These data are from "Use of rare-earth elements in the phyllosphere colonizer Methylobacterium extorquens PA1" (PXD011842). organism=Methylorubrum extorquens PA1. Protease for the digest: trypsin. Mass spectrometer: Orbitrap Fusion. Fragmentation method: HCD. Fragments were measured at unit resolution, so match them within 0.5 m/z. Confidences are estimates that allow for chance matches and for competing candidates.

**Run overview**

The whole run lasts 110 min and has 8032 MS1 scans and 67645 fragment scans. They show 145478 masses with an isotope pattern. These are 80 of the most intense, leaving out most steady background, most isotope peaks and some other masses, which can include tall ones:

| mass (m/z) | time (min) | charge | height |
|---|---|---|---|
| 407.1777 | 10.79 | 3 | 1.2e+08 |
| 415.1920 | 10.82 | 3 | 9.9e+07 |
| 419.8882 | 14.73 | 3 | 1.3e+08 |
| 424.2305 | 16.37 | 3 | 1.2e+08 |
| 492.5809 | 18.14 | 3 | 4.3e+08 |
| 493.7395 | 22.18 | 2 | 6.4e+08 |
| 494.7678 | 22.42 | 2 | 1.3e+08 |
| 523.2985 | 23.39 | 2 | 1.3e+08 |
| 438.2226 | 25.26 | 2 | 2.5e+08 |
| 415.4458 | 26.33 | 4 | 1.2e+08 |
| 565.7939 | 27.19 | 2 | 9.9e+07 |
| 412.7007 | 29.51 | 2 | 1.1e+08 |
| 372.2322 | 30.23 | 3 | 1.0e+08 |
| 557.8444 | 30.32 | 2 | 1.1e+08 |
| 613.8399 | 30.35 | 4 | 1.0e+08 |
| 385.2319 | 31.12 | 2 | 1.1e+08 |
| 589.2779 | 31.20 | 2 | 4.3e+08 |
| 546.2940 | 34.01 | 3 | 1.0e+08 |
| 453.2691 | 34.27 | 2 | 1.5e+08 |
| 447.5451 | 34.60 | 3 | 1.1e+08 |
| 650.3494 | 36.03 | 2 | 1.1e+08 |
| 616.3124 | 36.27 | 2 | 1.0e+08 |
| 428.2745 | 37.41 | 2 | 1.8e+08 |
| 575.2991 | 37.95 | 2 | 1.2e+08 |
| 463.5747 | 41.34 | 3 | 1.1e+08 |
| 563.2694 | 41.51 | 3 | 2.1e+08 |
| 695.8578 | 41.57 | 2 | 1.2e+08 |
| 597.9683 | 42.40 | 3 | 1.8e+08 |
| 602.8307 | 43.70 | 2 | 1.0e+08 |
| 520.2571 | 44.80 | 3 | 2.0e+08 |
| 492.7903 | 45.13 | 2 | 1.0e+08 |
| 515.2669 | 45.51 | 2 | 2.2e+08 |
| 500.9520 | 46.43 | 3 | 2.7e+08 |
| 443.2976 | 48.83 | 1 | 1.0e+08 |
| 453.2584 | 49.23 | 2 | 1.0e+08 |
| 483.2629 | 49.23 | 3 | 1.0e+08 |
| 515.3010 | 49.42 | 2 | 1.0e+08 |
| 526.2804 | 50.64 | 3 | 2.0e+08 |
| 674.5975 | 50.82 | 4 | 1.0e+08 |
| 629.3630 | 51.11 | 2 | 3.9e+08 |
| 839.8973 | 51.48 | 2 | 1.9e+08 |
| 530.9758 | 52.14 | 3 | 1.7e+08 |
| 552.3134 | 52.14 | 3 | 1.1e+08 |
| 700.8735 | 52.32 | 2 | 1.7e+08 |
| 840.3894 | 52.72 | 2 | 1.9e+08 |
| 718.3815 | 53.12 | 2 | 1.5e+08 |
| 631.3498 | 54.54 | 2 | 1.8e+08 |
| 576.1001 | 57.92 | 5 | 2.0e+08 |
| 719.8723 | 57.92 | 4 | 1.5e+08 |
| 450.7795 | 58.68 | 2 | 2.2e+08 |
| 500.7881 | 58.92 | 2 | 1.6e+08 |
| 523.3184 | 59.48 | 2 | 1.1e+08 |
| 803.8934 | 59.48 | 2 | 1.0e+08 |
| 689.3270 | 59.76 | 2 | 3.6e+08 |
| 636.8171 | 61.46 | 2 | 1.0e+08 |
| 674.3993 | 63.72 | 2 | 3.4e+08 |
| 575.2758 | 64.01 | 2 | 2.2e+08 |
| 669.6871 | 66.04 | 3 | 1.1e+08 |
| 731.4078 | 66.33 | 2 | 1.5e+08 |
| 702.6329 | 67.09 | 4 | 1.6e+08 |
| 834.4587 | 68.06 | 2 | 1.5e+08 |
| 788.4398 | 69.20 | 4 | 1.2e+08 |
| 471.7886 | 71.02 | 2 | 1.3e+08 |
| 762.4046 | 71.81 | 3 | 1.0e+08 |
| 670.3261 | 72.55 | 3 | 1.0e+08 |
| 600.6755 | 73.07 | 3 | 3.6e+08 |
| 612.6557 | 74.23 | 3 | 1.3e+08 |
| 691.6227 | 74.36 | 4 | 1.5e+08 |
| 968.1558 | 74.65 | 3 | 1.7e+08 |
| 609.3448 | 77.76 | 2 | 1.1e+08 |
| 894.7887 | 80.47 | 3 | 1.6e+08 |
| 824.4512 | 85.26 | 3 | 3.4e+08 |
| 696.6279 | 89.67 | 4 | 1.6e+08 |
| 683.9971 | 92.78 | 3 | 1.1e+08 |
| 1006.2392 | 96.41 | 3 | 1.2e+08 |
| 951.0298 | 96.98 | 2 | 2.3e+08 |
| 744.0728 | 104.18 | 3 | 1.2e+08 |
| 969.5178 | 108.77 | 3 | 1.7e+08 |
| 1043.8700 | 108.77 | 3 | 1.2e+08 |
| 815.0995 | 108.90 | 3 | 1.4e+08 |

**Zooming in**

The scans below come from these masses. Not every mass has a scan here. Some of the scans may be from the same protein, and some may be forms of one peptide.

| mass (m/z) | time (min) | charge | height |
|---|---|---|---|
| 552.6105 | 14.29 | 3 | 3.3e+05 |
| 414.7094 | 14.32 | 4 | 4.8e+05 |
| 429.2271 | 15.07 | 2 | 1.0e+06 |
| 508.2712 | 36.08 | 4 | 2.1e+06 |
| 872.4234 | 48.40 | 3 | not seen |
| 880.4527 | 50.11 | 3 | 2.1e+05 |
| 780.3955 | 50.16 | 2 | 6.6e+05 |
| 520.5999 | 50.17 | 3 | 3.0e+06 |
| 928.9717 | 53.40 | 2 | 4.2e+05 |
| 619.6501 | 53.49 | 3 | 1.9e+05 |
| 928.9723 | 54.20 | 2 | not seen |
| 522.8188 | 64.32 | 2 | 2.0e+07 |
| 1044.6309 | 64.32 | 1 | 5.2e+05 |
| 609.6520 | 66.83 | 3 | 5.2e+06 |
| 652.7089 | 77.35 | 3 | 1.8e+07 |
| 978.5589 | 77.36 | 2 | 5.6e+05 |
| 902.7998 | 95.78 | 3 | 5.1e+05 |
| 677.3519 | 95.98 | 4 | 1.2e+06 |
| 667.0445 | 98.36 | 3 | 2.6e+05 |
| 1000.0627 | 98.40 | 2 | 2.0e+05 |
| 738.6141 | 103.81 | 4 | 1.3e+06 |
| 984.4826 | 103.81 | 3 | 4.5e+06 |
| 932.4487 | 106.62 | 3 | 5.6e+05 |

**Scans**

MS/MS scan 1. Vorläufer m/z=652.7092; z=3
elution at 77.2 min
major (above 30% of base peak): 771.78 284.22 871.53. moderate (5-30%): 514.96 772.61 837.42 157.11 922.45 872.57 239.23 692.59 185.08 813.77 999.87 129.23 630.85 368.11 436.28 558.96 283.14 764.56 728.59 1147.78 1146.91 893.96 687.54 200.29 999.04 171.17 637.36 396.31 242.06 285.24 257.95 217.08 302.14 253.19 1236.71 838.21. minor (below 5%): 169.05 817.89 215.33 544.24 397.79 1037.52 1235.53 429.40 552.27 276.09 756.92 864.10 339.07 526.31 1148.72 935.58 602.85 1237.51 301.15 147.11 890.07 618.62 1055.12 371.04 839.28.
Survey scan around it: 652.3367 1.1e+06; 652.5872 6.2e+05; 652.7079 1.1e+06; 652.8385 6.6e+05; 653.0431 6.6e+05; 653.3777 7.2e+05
ID: IGIMPANIFKPGSVGIVSR
Confidence: high, 99%
Source protein: Succinate--CoA ligase [ADP-forming] subunit alpha (sucD, A0AAX3WME1, Methylorubrum extorquens)
Assignments: y9 = 871.53 | y9++ = 436.28 | y10 = 999.87 | y11 = 1146.91 | y13++ = 687.54 | y15++ = 771.78 | y15+++ = 514.96 | y16++ = 837.42 | y17++ = 893.96 | y18++ = 922.45 | b2 = 171.17 | b3 = 284.22 | y12++ or y6 = 630.85 | y9 isotope = 872.57

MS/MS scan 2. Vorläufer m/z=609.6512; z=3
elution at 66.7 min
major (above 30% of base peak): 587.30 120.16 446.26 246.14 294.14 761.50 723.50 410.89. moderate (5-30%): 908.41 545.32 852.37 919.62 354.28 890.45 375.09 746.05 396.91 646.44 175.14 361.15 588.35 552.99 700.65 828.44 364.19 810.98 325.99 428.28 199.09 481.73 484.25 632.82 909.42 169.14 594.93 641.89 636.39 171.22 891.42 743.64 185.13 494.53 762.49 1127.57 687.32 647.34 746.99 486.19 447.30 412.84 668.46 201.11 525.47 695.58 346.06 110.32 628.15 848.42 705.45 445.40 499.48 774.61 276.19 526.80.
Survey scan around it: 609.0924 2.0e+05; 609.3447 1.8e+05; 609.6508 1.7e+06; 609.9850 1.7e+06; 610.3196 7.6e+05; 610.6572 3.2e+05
ID: GGSTHLGLPVFDTVAEAR
Confidence: high, 99%
Source protein: Succinate--CoA ligase [ADP-forming] subunit alpha (sucD, A0AAX3WME1, Methylorubrum extorquens)
Assignments: y1 = 175.14 | y2 = 246.14 | y3 = 375.09 | y4 = 446.26 | y5 = 545.32 | y6 = 646.44 | y7 = 761.50 | y8 = 908.41 | y10++ = 552.99 | b8 = 723.50 | b9++ = 410.89 | b10 = 919.62 | b13++ = 641.89 | y4-H2O = 428.28 | y8-H2O = 890.45 | b8-H2O = 705.45 | b13-H2O++ = 632.82 | immonium H = 110.32 | immonium F = 120.16 | y4 isotope = 447.30 | y6 isotope = 647.34 | y7 isotope = 762.49 | y8-H2O isotope = 891.42 | y8 isotope = 909.42

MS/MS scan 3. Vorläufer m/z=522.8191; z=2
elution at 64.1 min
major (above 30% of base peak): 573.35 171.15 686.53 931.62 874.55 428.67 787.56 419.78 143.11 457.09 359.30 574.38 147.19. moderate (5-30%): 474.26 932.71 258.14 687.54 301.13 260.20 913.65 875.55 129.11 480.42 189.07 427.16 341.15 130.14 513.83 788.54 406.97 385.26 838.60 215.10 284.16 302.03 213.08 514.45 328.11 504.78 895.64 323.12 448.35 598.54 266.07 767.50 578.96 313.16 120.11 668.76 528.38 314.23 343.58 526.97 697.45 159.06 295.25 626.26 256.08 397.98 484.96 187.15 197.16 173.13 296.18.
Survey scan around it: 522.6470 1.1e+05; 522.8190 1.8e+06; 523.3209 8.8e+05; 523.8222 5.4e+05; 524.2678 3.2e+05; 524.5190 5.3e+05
ID: LGSTLVDVLK
Confidence: high, 99%
Source protein: Succinate--CoA ligase [ADP-forming] subunit alpha (sucD, A0AAX3WME1, Methylorubrum extorquens)
Assignments: y1 = 147.19 | y2 = 260.20 | y3 = 359.30 | y4 = 474.26 | y5 = 573.35 | y6 = 686.53 | y7 = 787.56 | y8 = 874.55 | y9 = 931.62 | b2 = 171.15 | b3 = 258.14 | y1-H2O = 129.11 | b4-H2O = 341.15 | b8-H2O = 767.50 | a2 = 143.11 | parent-H2O++ = 513.83 | y5 isotope = 574.38 | y6 isotope = 687.54 | y7 isotope = 788.54 | y8 isotope = 875.55 | y9 isotope = 932.71

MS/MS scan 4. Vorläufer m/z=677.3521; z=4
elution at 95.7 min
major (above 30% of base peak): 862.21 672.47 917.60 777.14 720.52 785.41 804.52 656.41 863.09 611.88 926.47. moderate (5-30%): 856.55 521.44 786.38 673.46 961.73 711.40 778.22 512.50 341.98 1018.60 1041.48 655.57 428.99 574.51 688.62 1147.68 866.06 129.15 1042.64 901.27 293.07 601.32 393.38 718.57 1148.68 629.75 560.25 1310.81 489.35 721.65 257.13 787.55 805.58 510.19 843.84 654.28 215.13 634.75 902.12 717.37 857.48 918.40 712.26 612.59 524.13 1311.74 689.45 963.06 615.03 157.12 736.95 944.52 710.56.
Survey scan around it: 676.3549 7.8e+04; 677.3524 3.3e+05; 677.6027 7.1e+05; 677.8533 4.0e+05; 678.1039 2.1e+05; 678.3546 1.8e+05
ID: KDDLEALAQGLLEYETLSGDEIRK
Confidence: high, 99%
Source protein: ATP-dependent zinc metalloprotease FtsH (ftsH, A0A1S1P8X0, Methylorubrum extorquens)
Assignments: y6 = 717.37 | y7 = 804.52 | y8 = 917.60 | y9 = 1018.60 | y10 = 1147.68 | y10++ = 574.51 | y11 = 1310.81 | y12++ = 720.52 | y13++ = 777.14 | y15++ = 862.21 | y16++ = 926.47 | y17++ = 961.73 | b5 = 601.32 | b6 = 672.47 | b7 = 785.41 | b7++ = 393.38 | b8 = 856.55 | b8++ = 428.99 | b10 = 1041.48 | b10++ = 521.44 | b12++ = 634.75 | y1-H2O = 129.15 | b6 isotope = 673.46 | b7 isotope = 786.38 | y7 isotope = 805.58 | b8 isotope = 857.48 | y8 isotope = 918.40 | y10 isotope = 1148.68 | y11 isotope = 1311.74

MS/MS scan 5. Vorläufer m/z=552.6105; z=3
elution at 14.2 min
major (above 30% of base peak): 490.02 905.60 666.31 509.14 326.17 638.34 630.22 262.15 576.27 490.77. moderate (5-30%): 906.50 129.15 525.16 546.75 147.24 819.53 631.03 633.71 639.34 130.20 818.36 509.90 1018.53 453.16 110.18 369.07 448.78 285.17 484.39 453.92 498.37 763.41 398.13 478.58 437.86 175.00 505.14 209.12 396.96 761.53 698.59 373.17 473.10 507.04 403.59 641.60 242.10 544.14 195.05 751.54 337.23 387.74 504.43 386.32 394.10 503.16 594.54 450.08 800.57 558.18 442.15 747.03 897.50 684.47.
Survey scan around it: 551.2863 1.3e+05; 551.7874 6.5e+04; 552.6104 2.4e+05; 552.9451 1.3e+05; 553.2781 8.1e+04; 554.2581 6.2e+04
ID: MGHAGAIISGGKGGAEDK
Confidence: high, 99%
Source protein: Succinate--CoA ligase [ADP-forming] subunit alpha (sucD, A0AAX3WME1, Methylorubrum extorquens)
Assignments: y1 = 147.24 | y2 = 262.15 | y6 = 576.27 | y8 = 761.53 | y9 = 818.36 | y10 = 905.60 | y10++ = 453.16 | y11 = 1018.53 | y14++ = 630.22 | y15++ = 666.31 | y16+++ = 490.02 | y17+++ = 509.14 | b3 = 326.17 | b6 = 525.16 | b7 = 638.34 | b8 = 751.54 | y1-H2O = 129.15 | y3-H2O = 373.17 | parent-H2O+++ = 546.75 | immonium H = 110.18 | b7 isotope = 639.34 | y10 isotope = 906.50

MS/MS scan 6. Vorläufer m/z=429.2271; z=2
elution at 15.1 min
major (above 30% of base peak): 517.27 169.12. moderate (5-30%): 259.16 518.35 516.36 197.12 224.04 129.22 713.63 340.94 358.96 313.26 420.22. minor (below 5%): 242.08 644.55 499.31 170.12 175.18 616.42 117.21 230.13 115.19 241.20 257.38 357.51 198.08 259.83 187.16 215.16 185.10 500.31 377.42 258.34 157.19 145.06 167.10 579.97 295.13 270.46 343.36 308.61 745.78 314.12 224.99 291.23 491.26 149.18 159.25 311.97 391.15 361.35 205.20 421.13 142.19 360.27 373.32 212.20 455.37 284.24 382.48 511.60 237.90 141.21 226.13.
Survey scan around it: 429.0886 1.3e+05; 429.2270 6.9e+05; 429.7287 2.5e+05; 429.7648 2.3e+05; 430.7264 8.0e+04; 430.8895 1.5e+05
ID: GSPVPSTGR
Confidence: high, 99%
Source protein: ATP-dependent zinc metalloprotease FtsH (ftsH, A0A1S1P8X0, Methylorubrum extorquens)
Assignments: y1 = 175.18 | y5 = 517.27 | y5++ = 259.16 | y6 = 616.42 | b3 = 242.08 | y2-NH3 = 215.16 | y5-H2O = 499.31 | b3-H2O = 224.04 | a2 = 117.21 | a4 = 313.26 | y5 isotope = 518.35

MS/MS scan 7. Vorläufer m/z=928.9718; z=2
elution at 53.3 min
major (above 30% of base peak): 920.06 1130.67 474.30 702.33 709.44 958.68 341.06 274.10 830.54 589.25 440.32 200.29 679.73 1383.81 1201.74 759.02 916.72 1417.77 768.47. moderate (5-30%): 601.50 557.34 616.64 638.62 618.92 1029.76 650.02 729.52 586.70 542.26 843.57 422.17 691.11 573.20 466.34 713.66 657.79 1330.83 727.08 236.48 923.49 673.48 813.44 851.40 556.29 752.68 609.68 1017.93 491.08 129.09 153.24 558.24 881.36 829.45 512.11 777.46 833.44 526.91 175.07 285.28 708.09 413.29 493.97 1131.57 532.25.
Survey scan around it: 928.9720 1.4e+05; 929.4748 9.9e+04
ID: [Gln->pyro-Glu]-QQTVSEATAQKIDAEVR
Confidence: high, 99%
Source protein: ATP-dependent zinc metalloprotease FtsH (ftsH, A0A1S1P8X0, Methylorubrum extorquens)
Assignments: y1 = 175.07 | y2 = 274.10 | y4 = 474.30 | y5 = 589.25 | y6 = 702.33 | y7 = 830.54 | y8 = 958.68 | y9 = 1029.76 | y10 = 1130.67 | y11 = 1201.74 | y11++ = 601.50 | y12 = 1330.83 | y13 = 1417.77 | y14++ = 759.02 | b3 = 341.06 | b4 = 440.32 | b13 = 1383.81 | y7-NH3 = 813.44 | b4-H2O = 422.17 | b9-H2O = 881.36 | y13++ or b7-H2O = 709.44 | parent-H2O++ = 920.06 | y10 isotope = 1131.57

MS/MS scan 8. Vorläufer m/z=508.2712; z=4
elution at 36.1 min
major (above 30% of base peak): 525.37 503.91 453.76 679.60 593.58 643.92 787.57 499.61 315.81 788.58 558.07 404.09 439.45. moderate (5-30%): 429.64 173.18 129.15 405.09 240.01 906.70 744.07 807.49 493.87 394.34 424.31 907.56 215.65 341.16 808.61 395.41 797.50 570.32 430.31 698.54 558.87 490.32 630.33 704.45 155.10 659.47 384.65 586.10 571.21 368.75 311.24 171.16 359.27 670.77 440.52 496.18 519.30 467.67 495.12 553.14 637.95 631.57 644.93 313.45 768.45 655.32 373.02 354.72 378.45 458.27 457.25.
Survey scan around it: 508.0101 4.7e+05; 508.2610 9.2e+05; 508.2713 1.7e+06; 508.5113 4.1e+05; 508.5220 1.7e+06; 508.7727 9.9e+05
ID: QQTVSEATAQKIDAEVRR
Confidence: high, 99%
Source protein: ATP-dependent zinc metalloprotease FtsH (ftsH, A0A1S1P8X0, Methylorubrum extorquens)
Assignments: y3 = 430.31 | y5 = 630.33 | y5++ = 315.81 | y9++ = 558.07 | y10++ = 593.58 | y12++ = 679.60 | y13++ = 744.07 | y14++ = 787.57 | y14+++ = 525.37 | b4 = 457.25 | b3-NH3 = 341.16 | b6-H2O = 655.32 | parent-H2O++++ = 503.91

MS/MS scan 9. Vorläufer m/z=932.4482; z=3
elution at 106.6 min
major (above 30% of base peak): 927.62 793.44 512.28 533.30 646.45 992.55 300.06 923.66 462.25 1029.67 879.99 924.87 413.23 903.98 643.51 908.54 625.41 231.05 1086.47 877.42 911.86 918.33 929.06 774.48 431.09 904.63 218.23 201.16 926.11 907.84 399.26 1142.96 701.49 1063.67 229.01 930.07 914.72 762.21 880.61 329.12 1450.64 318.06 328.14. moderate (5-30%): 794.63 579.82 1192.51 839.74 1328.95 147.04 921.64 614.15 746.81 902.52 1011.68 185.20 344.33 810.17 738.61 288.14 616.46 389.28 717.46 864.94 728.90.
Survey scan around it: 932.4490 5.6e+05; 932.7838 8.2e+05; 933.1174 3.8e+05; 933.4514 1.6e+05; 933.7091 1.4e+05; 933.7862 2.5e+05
ID: TESIVMIGEIGGSAEEEAAQFLADEAK
Confidence: high, 99%
Source protein: Succinate--CoA ligase [ADP-forming] subunit alpha (sucD, A0AAX3WME1, Methylorubrum extorquens)
Assignments: y1 = 147.04 | y2 = 218.23 | y4 = 462.25 | y5 = 533.30 | y6 = 646.45 | y7 = 793.44 | y8 = 921.64 | y9 = 992.55 | y10 = 1063.67 | y11 = 1192.51 | y13 = 1450.64 | y18++ = 918.33 | y20++ = 1011.68 | b2 = 231.05 | b3 = 318.06 | b7 = 774.48 | b18++ = 902.52 | b4-H2O = 413.23 | b5-H2O = 512.28 | b15-H2O++ = 728.90 | b19-H2O++ = 929.06 | y7 isotope = 794.63

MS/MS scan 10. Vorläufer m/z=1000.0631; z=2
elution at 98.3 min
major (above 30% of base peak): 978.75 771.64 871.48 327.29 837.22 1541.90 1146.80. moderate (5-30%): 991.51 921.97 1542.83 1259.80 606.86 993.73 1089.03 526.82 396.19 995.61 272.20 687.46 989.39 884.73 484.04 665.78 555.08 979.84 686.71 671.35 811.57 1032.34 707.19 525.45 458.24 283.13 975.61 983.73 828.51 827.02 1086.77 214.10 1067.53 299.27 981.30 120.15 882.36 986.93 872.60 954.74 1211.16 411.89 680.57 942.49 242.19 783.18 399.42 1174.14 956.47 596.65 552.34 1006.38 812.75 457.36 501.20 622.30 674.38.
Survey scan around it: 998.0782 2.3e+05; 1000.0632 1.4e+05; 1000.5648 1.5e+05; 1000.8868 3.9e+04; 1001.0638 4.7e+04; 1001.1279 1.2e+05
Compared with scan 1, the neutral mass is about 43.01 Da heavier. The peaks in common include scan 1's y9, y11, y13++, y15++, y16++ and y18++. Shifted by that mass: scan 1's b2 to 214.10, b3 to 327.29.
ID: [Carbamyl]-IGIMPANIFKPGSVGIVSR
Confidence: fairly high, 90%
Source protein: Succinate--CoA ligase [ADP-forming] subunit alpha (sucD, A0AAX3WME1, Methylorubrum extorquens)
Assignments: y9 = 871.48 | y11 = 1146.80 | y12 = 1259.80 | y13++ = 687.46 | y15 = 1541.90 | y15++ = 771.64 | y16++ = 837.22 | y18++ = 921.97 | b2 = 214.10 | b3 = 327.29 | b4 = 458.24 | y4-NH3 = 457.36 | a3 = 299.27 | immonium F = 120.15 | y9 isotope = 872.60 | y15 isotope = 1542.83

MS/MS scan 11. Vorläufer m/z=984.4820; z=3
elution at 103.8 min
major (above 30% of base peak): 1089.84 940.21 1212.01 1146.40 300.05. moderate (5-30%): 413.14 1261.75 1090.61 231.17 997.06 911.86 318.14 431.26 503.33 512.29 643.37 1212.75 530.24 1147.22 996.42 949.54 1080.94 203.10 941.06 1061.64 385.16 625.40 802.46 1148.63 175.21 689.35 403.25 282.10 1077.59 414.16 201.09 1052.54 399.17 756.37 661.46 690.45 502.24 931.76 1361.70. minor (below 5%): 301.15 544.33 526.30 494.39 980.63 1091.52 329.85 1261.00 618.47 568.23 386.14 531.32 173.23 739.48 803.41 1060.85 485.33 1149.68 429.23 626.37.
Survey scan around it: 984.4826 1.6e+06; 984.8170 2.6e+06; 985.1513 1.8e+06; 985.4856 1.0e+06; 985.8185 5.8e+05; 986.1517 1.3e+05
Relative to scan 9, the neutral mass is about 156.10 Da heavier. Shared peaks include that scan's b2 and b3. Shifted by that mass: that scan's y4 to 618.47 (y5 here), y5 to 689.35 (y6 here), y7 to 949.54 (y8 here), y8 to 1077.59 (y9 here), y9 to 1148.63 (y10 here).
ID: TESIVMIGEIGGSAEEEAAQFLADEAKR
Confidence: high, 99%
Source protein: Succinate--CoA ligase [ADP-forming] subunit alpha (sucD, A0AAX3WME1, Methylorubrum extorquens)
Assignments: y1 = 175.21 | y4 = 503.33 | y5 = 618.47 | y6 = 689.35 | y8 = 949.54 | y9 = 1077.59 | y10 = 1148.63 | y13++ = 739.48 | y17++ = 911.86 | y18++ = 940.21 | y19++ = 996.42 | y21++ = 1089.84 | y22++ = 1146.40 | y23++ = 1212.01 | b2 = 231.17 | b3 = 318.14 | b4 = 431.26 | b5 = 530.24 | b6 = 661.46 | y4-H2O = 485.33 | b3-H2O = 300.05 | b4-H2O = 413.14 | b5-H2O = 512.29 | b6-H2O = 643.37 | b7-H2O = 756.37 | a2 = 203.10 | a4 = 403.25 | b4-H2O isotope = 414.16 | b5 isotope = 531.32 | y10 isotope = 1149.68

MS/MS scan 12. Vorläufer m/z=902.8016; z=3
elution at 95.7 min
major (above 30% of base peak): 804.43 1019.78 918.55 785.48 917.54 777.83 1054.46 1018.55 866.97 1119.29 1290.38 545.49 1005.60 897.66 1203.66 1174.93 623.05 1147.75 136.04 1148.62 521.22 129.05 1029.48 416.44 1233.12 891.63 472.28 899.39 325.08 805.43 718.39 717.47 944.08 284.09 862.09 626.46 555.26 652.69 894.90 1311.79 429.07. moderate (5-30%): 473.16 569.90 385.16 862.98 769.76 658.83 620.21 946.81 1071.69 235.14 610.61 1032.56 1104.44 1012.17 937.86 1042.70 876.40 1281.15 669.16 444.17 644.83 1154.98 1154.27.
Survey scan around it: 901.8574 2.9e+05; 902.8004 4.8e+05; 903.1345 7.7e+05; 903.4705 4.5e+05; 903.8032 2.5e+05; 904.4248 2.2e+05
Same neutral mass as scan 4, in a different charge state and at about the same time. Shared peaks include scan 4's b7, b8++, y6, y7, y8, y9, y10 and y15++.
ID: KDDLEALAQGLLEYETLSGDEIRK
Confidence: high, 99%
Source protein: ATP-dependent zinc metalloprotease FtsH (ftsH, A0A1S1P8X0, Methylorubrum extorquens)
Assignments: y3 = 416.44 | y4 = 545.49 | y6 = 717.47 | y7 = 804.43 | y8 = 917.54 | y9 = 1018.55 | y10 = 1147.75 | y15++ = 862.09 | y21++ = 1174.93 | b4 = 472.28 | b7 = 785.48 | b8++ = 429.07 | immonium Y = 136.04 | y7 isotope = 805.43

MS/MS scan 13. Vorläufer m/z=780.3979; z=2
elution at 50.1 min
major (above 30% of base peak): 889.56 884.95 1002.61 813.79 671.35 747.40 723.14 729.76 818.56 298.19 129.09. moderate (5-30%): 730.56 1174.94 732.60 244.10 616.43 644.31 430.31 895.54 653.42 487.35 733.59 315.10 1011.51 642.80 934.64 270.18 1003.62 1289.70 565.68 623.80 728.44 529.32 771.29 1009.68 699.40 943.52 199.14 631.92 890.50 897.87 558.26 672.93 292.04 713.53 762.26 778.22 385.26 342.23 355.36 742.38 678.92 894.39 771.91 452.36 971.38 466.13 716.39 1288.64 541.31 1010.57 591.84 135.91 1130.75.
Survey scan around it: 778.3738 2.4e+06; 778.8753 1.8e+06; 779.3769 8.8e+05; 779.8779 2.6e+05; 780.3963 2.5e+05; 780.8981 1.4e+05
ID: GGAEDKIAAMEAAGIR
Confidence: high, 99%
Source protein: Succinate--CoA ligase [ADP-forming] subunit alpha (sucD, A0AAX3WME1, Methylorubrum extorquens)
Assignments: y5 = 487.35 | y6 = 616.43 | y7 = 747.40 | y8 = 818.56 | y9 = 889.56 | y10 = 1002.61 | y11 = 1130.75 | b4 = 315.10 | b5 = 430.31 | b6 = 558.26 | b7 = 671.35 | b8 = 742.38 | y2-H2O = 270.18 | b6-NH3 = 541.31 | b7-H2O = 653.42 | parent-H2O++ = 771.29 | y9 isotope = 890.50 | y10 isotope = 1003.62

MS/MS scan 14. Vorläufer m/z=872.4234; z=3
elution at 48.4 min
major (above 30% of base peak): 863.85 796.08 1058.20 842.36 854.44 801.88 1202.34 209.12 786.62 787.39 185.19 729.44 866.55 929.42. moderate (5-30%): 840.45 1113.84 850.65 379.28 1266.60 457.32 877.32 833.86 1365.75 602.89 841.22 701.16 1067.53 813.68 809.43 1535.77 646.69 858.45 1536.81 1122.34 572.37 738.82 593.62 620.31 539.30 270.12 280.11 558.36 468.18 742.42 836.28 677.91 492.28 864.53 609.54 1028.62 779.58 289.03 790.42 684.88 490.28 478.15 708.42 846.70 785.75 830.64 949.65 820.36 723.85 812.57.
ID: VIC[Carbamidomethyl]QGFTGKN[Deamidated]GTFHSEQAIAYGTK
Confidence: medium, 70%
Source protein: Succinate--CoA ligase [ADP-forming] subunit alpha (sucD, A0AAX3WME1, Methylorubrum extorquens), if the peptide is right
Assignments: y4 = 468.18 | y5 = 539.30 | y5++ = 270.12 | y10 = 1067.53 | y11++ = 602.89 | y16++ = 877.32 | y20++ = 1058.20 | y21++ = 1122.34 | y22++ = 1202.34 | y22+++ = 801.88 | b5 = 558.36 | b22+++ = 790.42 | b15-H2O++ = 809.43 | a2 = 185.19 | parent-H2O+++ = 866.55

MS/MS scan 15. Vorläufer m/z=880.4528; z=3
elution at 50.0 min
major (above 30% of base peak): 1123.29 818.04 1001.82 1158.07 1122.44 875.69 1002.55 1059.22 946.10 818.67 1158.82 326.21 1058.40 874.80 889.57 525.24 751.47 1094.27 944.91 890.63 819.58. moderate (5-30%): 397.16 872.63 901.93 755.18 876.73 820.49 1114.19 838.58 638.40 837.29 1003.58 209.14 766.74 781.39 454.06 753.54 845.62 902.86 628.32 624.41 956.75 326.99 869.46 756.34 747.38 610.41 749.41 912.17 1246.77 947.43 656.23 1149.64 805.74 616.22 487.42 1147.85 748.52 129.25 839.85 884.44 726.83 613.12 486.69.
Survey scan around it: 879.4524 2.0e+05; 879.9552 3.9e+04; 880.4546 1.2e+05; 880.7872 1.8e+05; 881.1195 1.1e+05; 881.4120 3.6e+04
Against scan 5, this peptide measures about 983.53 Da heavier. Shared peaks include that scan's b3, b6, b7 and b8. Shifted by that mass, divided by the ion's charge: that scan's y10++ to 944.91 (y20++ here), y14++ to 1122.44 (y24++ here), y15++ to 1158.07 (y25++ here), y16+++ to 818.04 (y26+++ here).
ID: MGHAGAIISGGKGGAEDKIAAMEAAGIR
Confidence: high, 99%
Source protein: Succinate--CoA ligase [ADP-forming] subunit alpha (sucD, A0AAX3WME1, Methylorubrum extorquens)
Assignments: y5 = 487.42 | y7 = 747.38 | y9 = 889.57 | y10 = 1002.55 | y20++ = 944.91 | y21++ = 1001.82 | y22++ = 1058.40 | y24++ = 1122.44 | y25++ = 1158.07 | y26+++ = 818.04 | b3 = 326.21 | b4 = 397.16 | b6 = 525.24 | b7 = 638.40 | b8 = 751.47 | b9 = 838.58 | b21++ = 947.43 | b15-H2O++ or y20-H2O+++ = 624.41 | parent-H2O+++ = 874.80 | y10 isotope = 1003.58

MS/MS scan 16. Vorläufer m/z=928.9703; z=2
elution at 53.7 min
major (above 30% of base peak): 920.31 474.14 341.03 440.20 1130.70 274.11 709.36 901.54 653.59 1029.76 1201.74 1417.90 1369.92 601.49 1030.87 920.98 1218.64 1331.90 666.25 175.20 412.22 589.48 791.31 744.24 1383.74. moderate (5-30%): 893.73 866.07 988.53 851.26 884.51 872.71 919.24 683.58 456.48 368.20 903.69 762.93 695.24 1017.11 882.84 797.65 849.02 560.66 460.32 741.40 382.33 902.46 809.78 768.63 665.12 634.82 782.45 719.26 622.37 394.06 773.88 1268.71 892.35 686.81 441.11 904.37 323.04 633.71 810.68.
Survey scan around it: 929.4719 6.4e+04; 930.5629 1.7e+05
The same precursor as scan 7 and at about the same time. Shared peaks include that scan's y2, y4, y5, y9, y10, y11, y11++ and y13.
ID: [Gln->pyro-Glu]-QQTVSEATAQKIDAEVR
Confidence: high, 99%
Source protein: ATP-dependent zinc metalloprotease FtsH (ftsH, A0A1S1P8X0, Methylorubrum extorquens)
Assignments: y1 = 175.20 | y2 = 274.11 | y4 = 474.14 | y5 = 589.48 | y9 = 1029.76 | y10 = 1130.70 | y11 = 1201.74 | y11++ = 601.49 | y12++ = 666.25 | y13 = 1417.90 | y15++ = 809.78 | b3 = 341.03 | b4 = 440.20 | b12 = 1268.71 | b13 = 1383.74 | b3-H2O = 323.04 | b7-H2O or y13++ = 709.36 | parent-H2O++ = 920.31 | b4 isotope = 441.11

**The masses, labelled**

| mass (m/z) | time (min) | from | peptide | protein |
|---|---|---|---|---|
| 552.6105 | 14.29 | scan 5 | MGHAGAIISGGKGGAEDK | sucD |
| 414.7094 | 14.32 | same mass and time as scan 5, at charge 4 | MGHAGAIISGGKGGAEDK | sucD |
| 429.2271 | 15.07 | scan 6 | GSPVPSTGR | ftsH |
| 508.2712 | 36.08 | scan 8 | QQTVSEATAQKIDAEVRR | ftsH |
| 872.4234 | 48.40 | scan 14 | VIC[Carbamidomethyl]QGFTGKN[Deamidated]GTFHSEQAIAYGTK (uncertain) | sucD, if the peptide is right |
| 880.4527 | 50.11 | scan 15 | MGHAGAIISGGKGGAEDKIAAMEAAGIR | sucD |
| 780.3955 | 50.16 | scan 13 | GGAEDKIAAMEAAGIR | sucD |
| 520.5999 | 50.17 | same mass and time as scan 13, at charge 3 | GGAEDKIAAMEAAGIR | sucD |
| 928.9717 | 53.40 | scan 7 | [Gln->pyro-Glu]-QQTVSEATAQKIDAEVR | ftsH |
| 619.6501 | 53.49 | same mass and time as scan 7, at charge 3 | [Gln->pyro-Glu]-QQTVSEATAQKIDAEVR | ftsH |
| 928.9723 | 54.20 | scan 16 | [Gln->pyro-Glu]-QQTVSEATAQKIDAEVR | ftsH |
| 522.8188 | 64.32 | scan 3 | LGSTLVDVLK | sucD |
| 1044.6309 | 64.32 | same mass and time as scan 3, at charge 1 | LGSTLVDVLK | sucD |
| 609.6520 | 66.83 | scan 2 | GGSTHLGLPVFDTVAEAR | sucD |
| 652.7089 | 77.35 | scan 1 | IGIMPANIFKPGSVGIVSR | sucD |
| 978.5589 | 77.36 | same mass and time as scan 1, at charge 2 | IGIMPANIFKPGSVGIVSR | sucD |
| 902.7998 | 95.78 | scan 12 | KDDLEALAQGLLEYETLSGDEIRK | ftsH |
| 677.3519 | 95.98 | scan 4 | KDDLEALAQGLLEYETLSGDEIRK | ftsH |
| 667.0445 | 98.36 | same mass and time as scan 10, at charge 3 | [Carbamyl]-IGIMPANIFKPGSVGIVSR | sucD |
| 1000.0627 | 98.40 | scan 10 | [Carbamyl]-IGIMPANIFKPGSVGIVSR | sucD |
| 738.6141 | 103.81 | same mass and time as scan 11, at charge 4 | TESIVMIGEIGGSAEEEAAQFLADEAKR | sucD |
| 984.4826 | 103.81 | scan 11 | TESIVMIGEIGGSAEEEAAQFLADEAKR | sucD |
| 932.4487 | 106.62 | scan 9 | TESIVMIGEIGGSAEEEAAQFLADEAK | sucD |

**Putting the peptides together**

- Scans 1, 2, 3, 5, 9, 10, 11, 13 and 15: 8 peptides of Succinate--CoA ligase [ADP-forming] subunit alpha (sucD, A0AAX3WME1, Methylorubrum extorquens). These scans cover residues 44-61, 135-153, 201-228, 249-276 and 284-293 of its 295 residues. Scan 14 may belong here too.
- Scans 4, 6, 7, 8, 12 and 16: 4 peptides of ATP-dependent zinc metalloprotease FtsH (ftsH, A0A1S1P8X0, Methylorubrum extorquens). These scans cover residues 538-555, 572-595 and 616-624 of its 642 residues.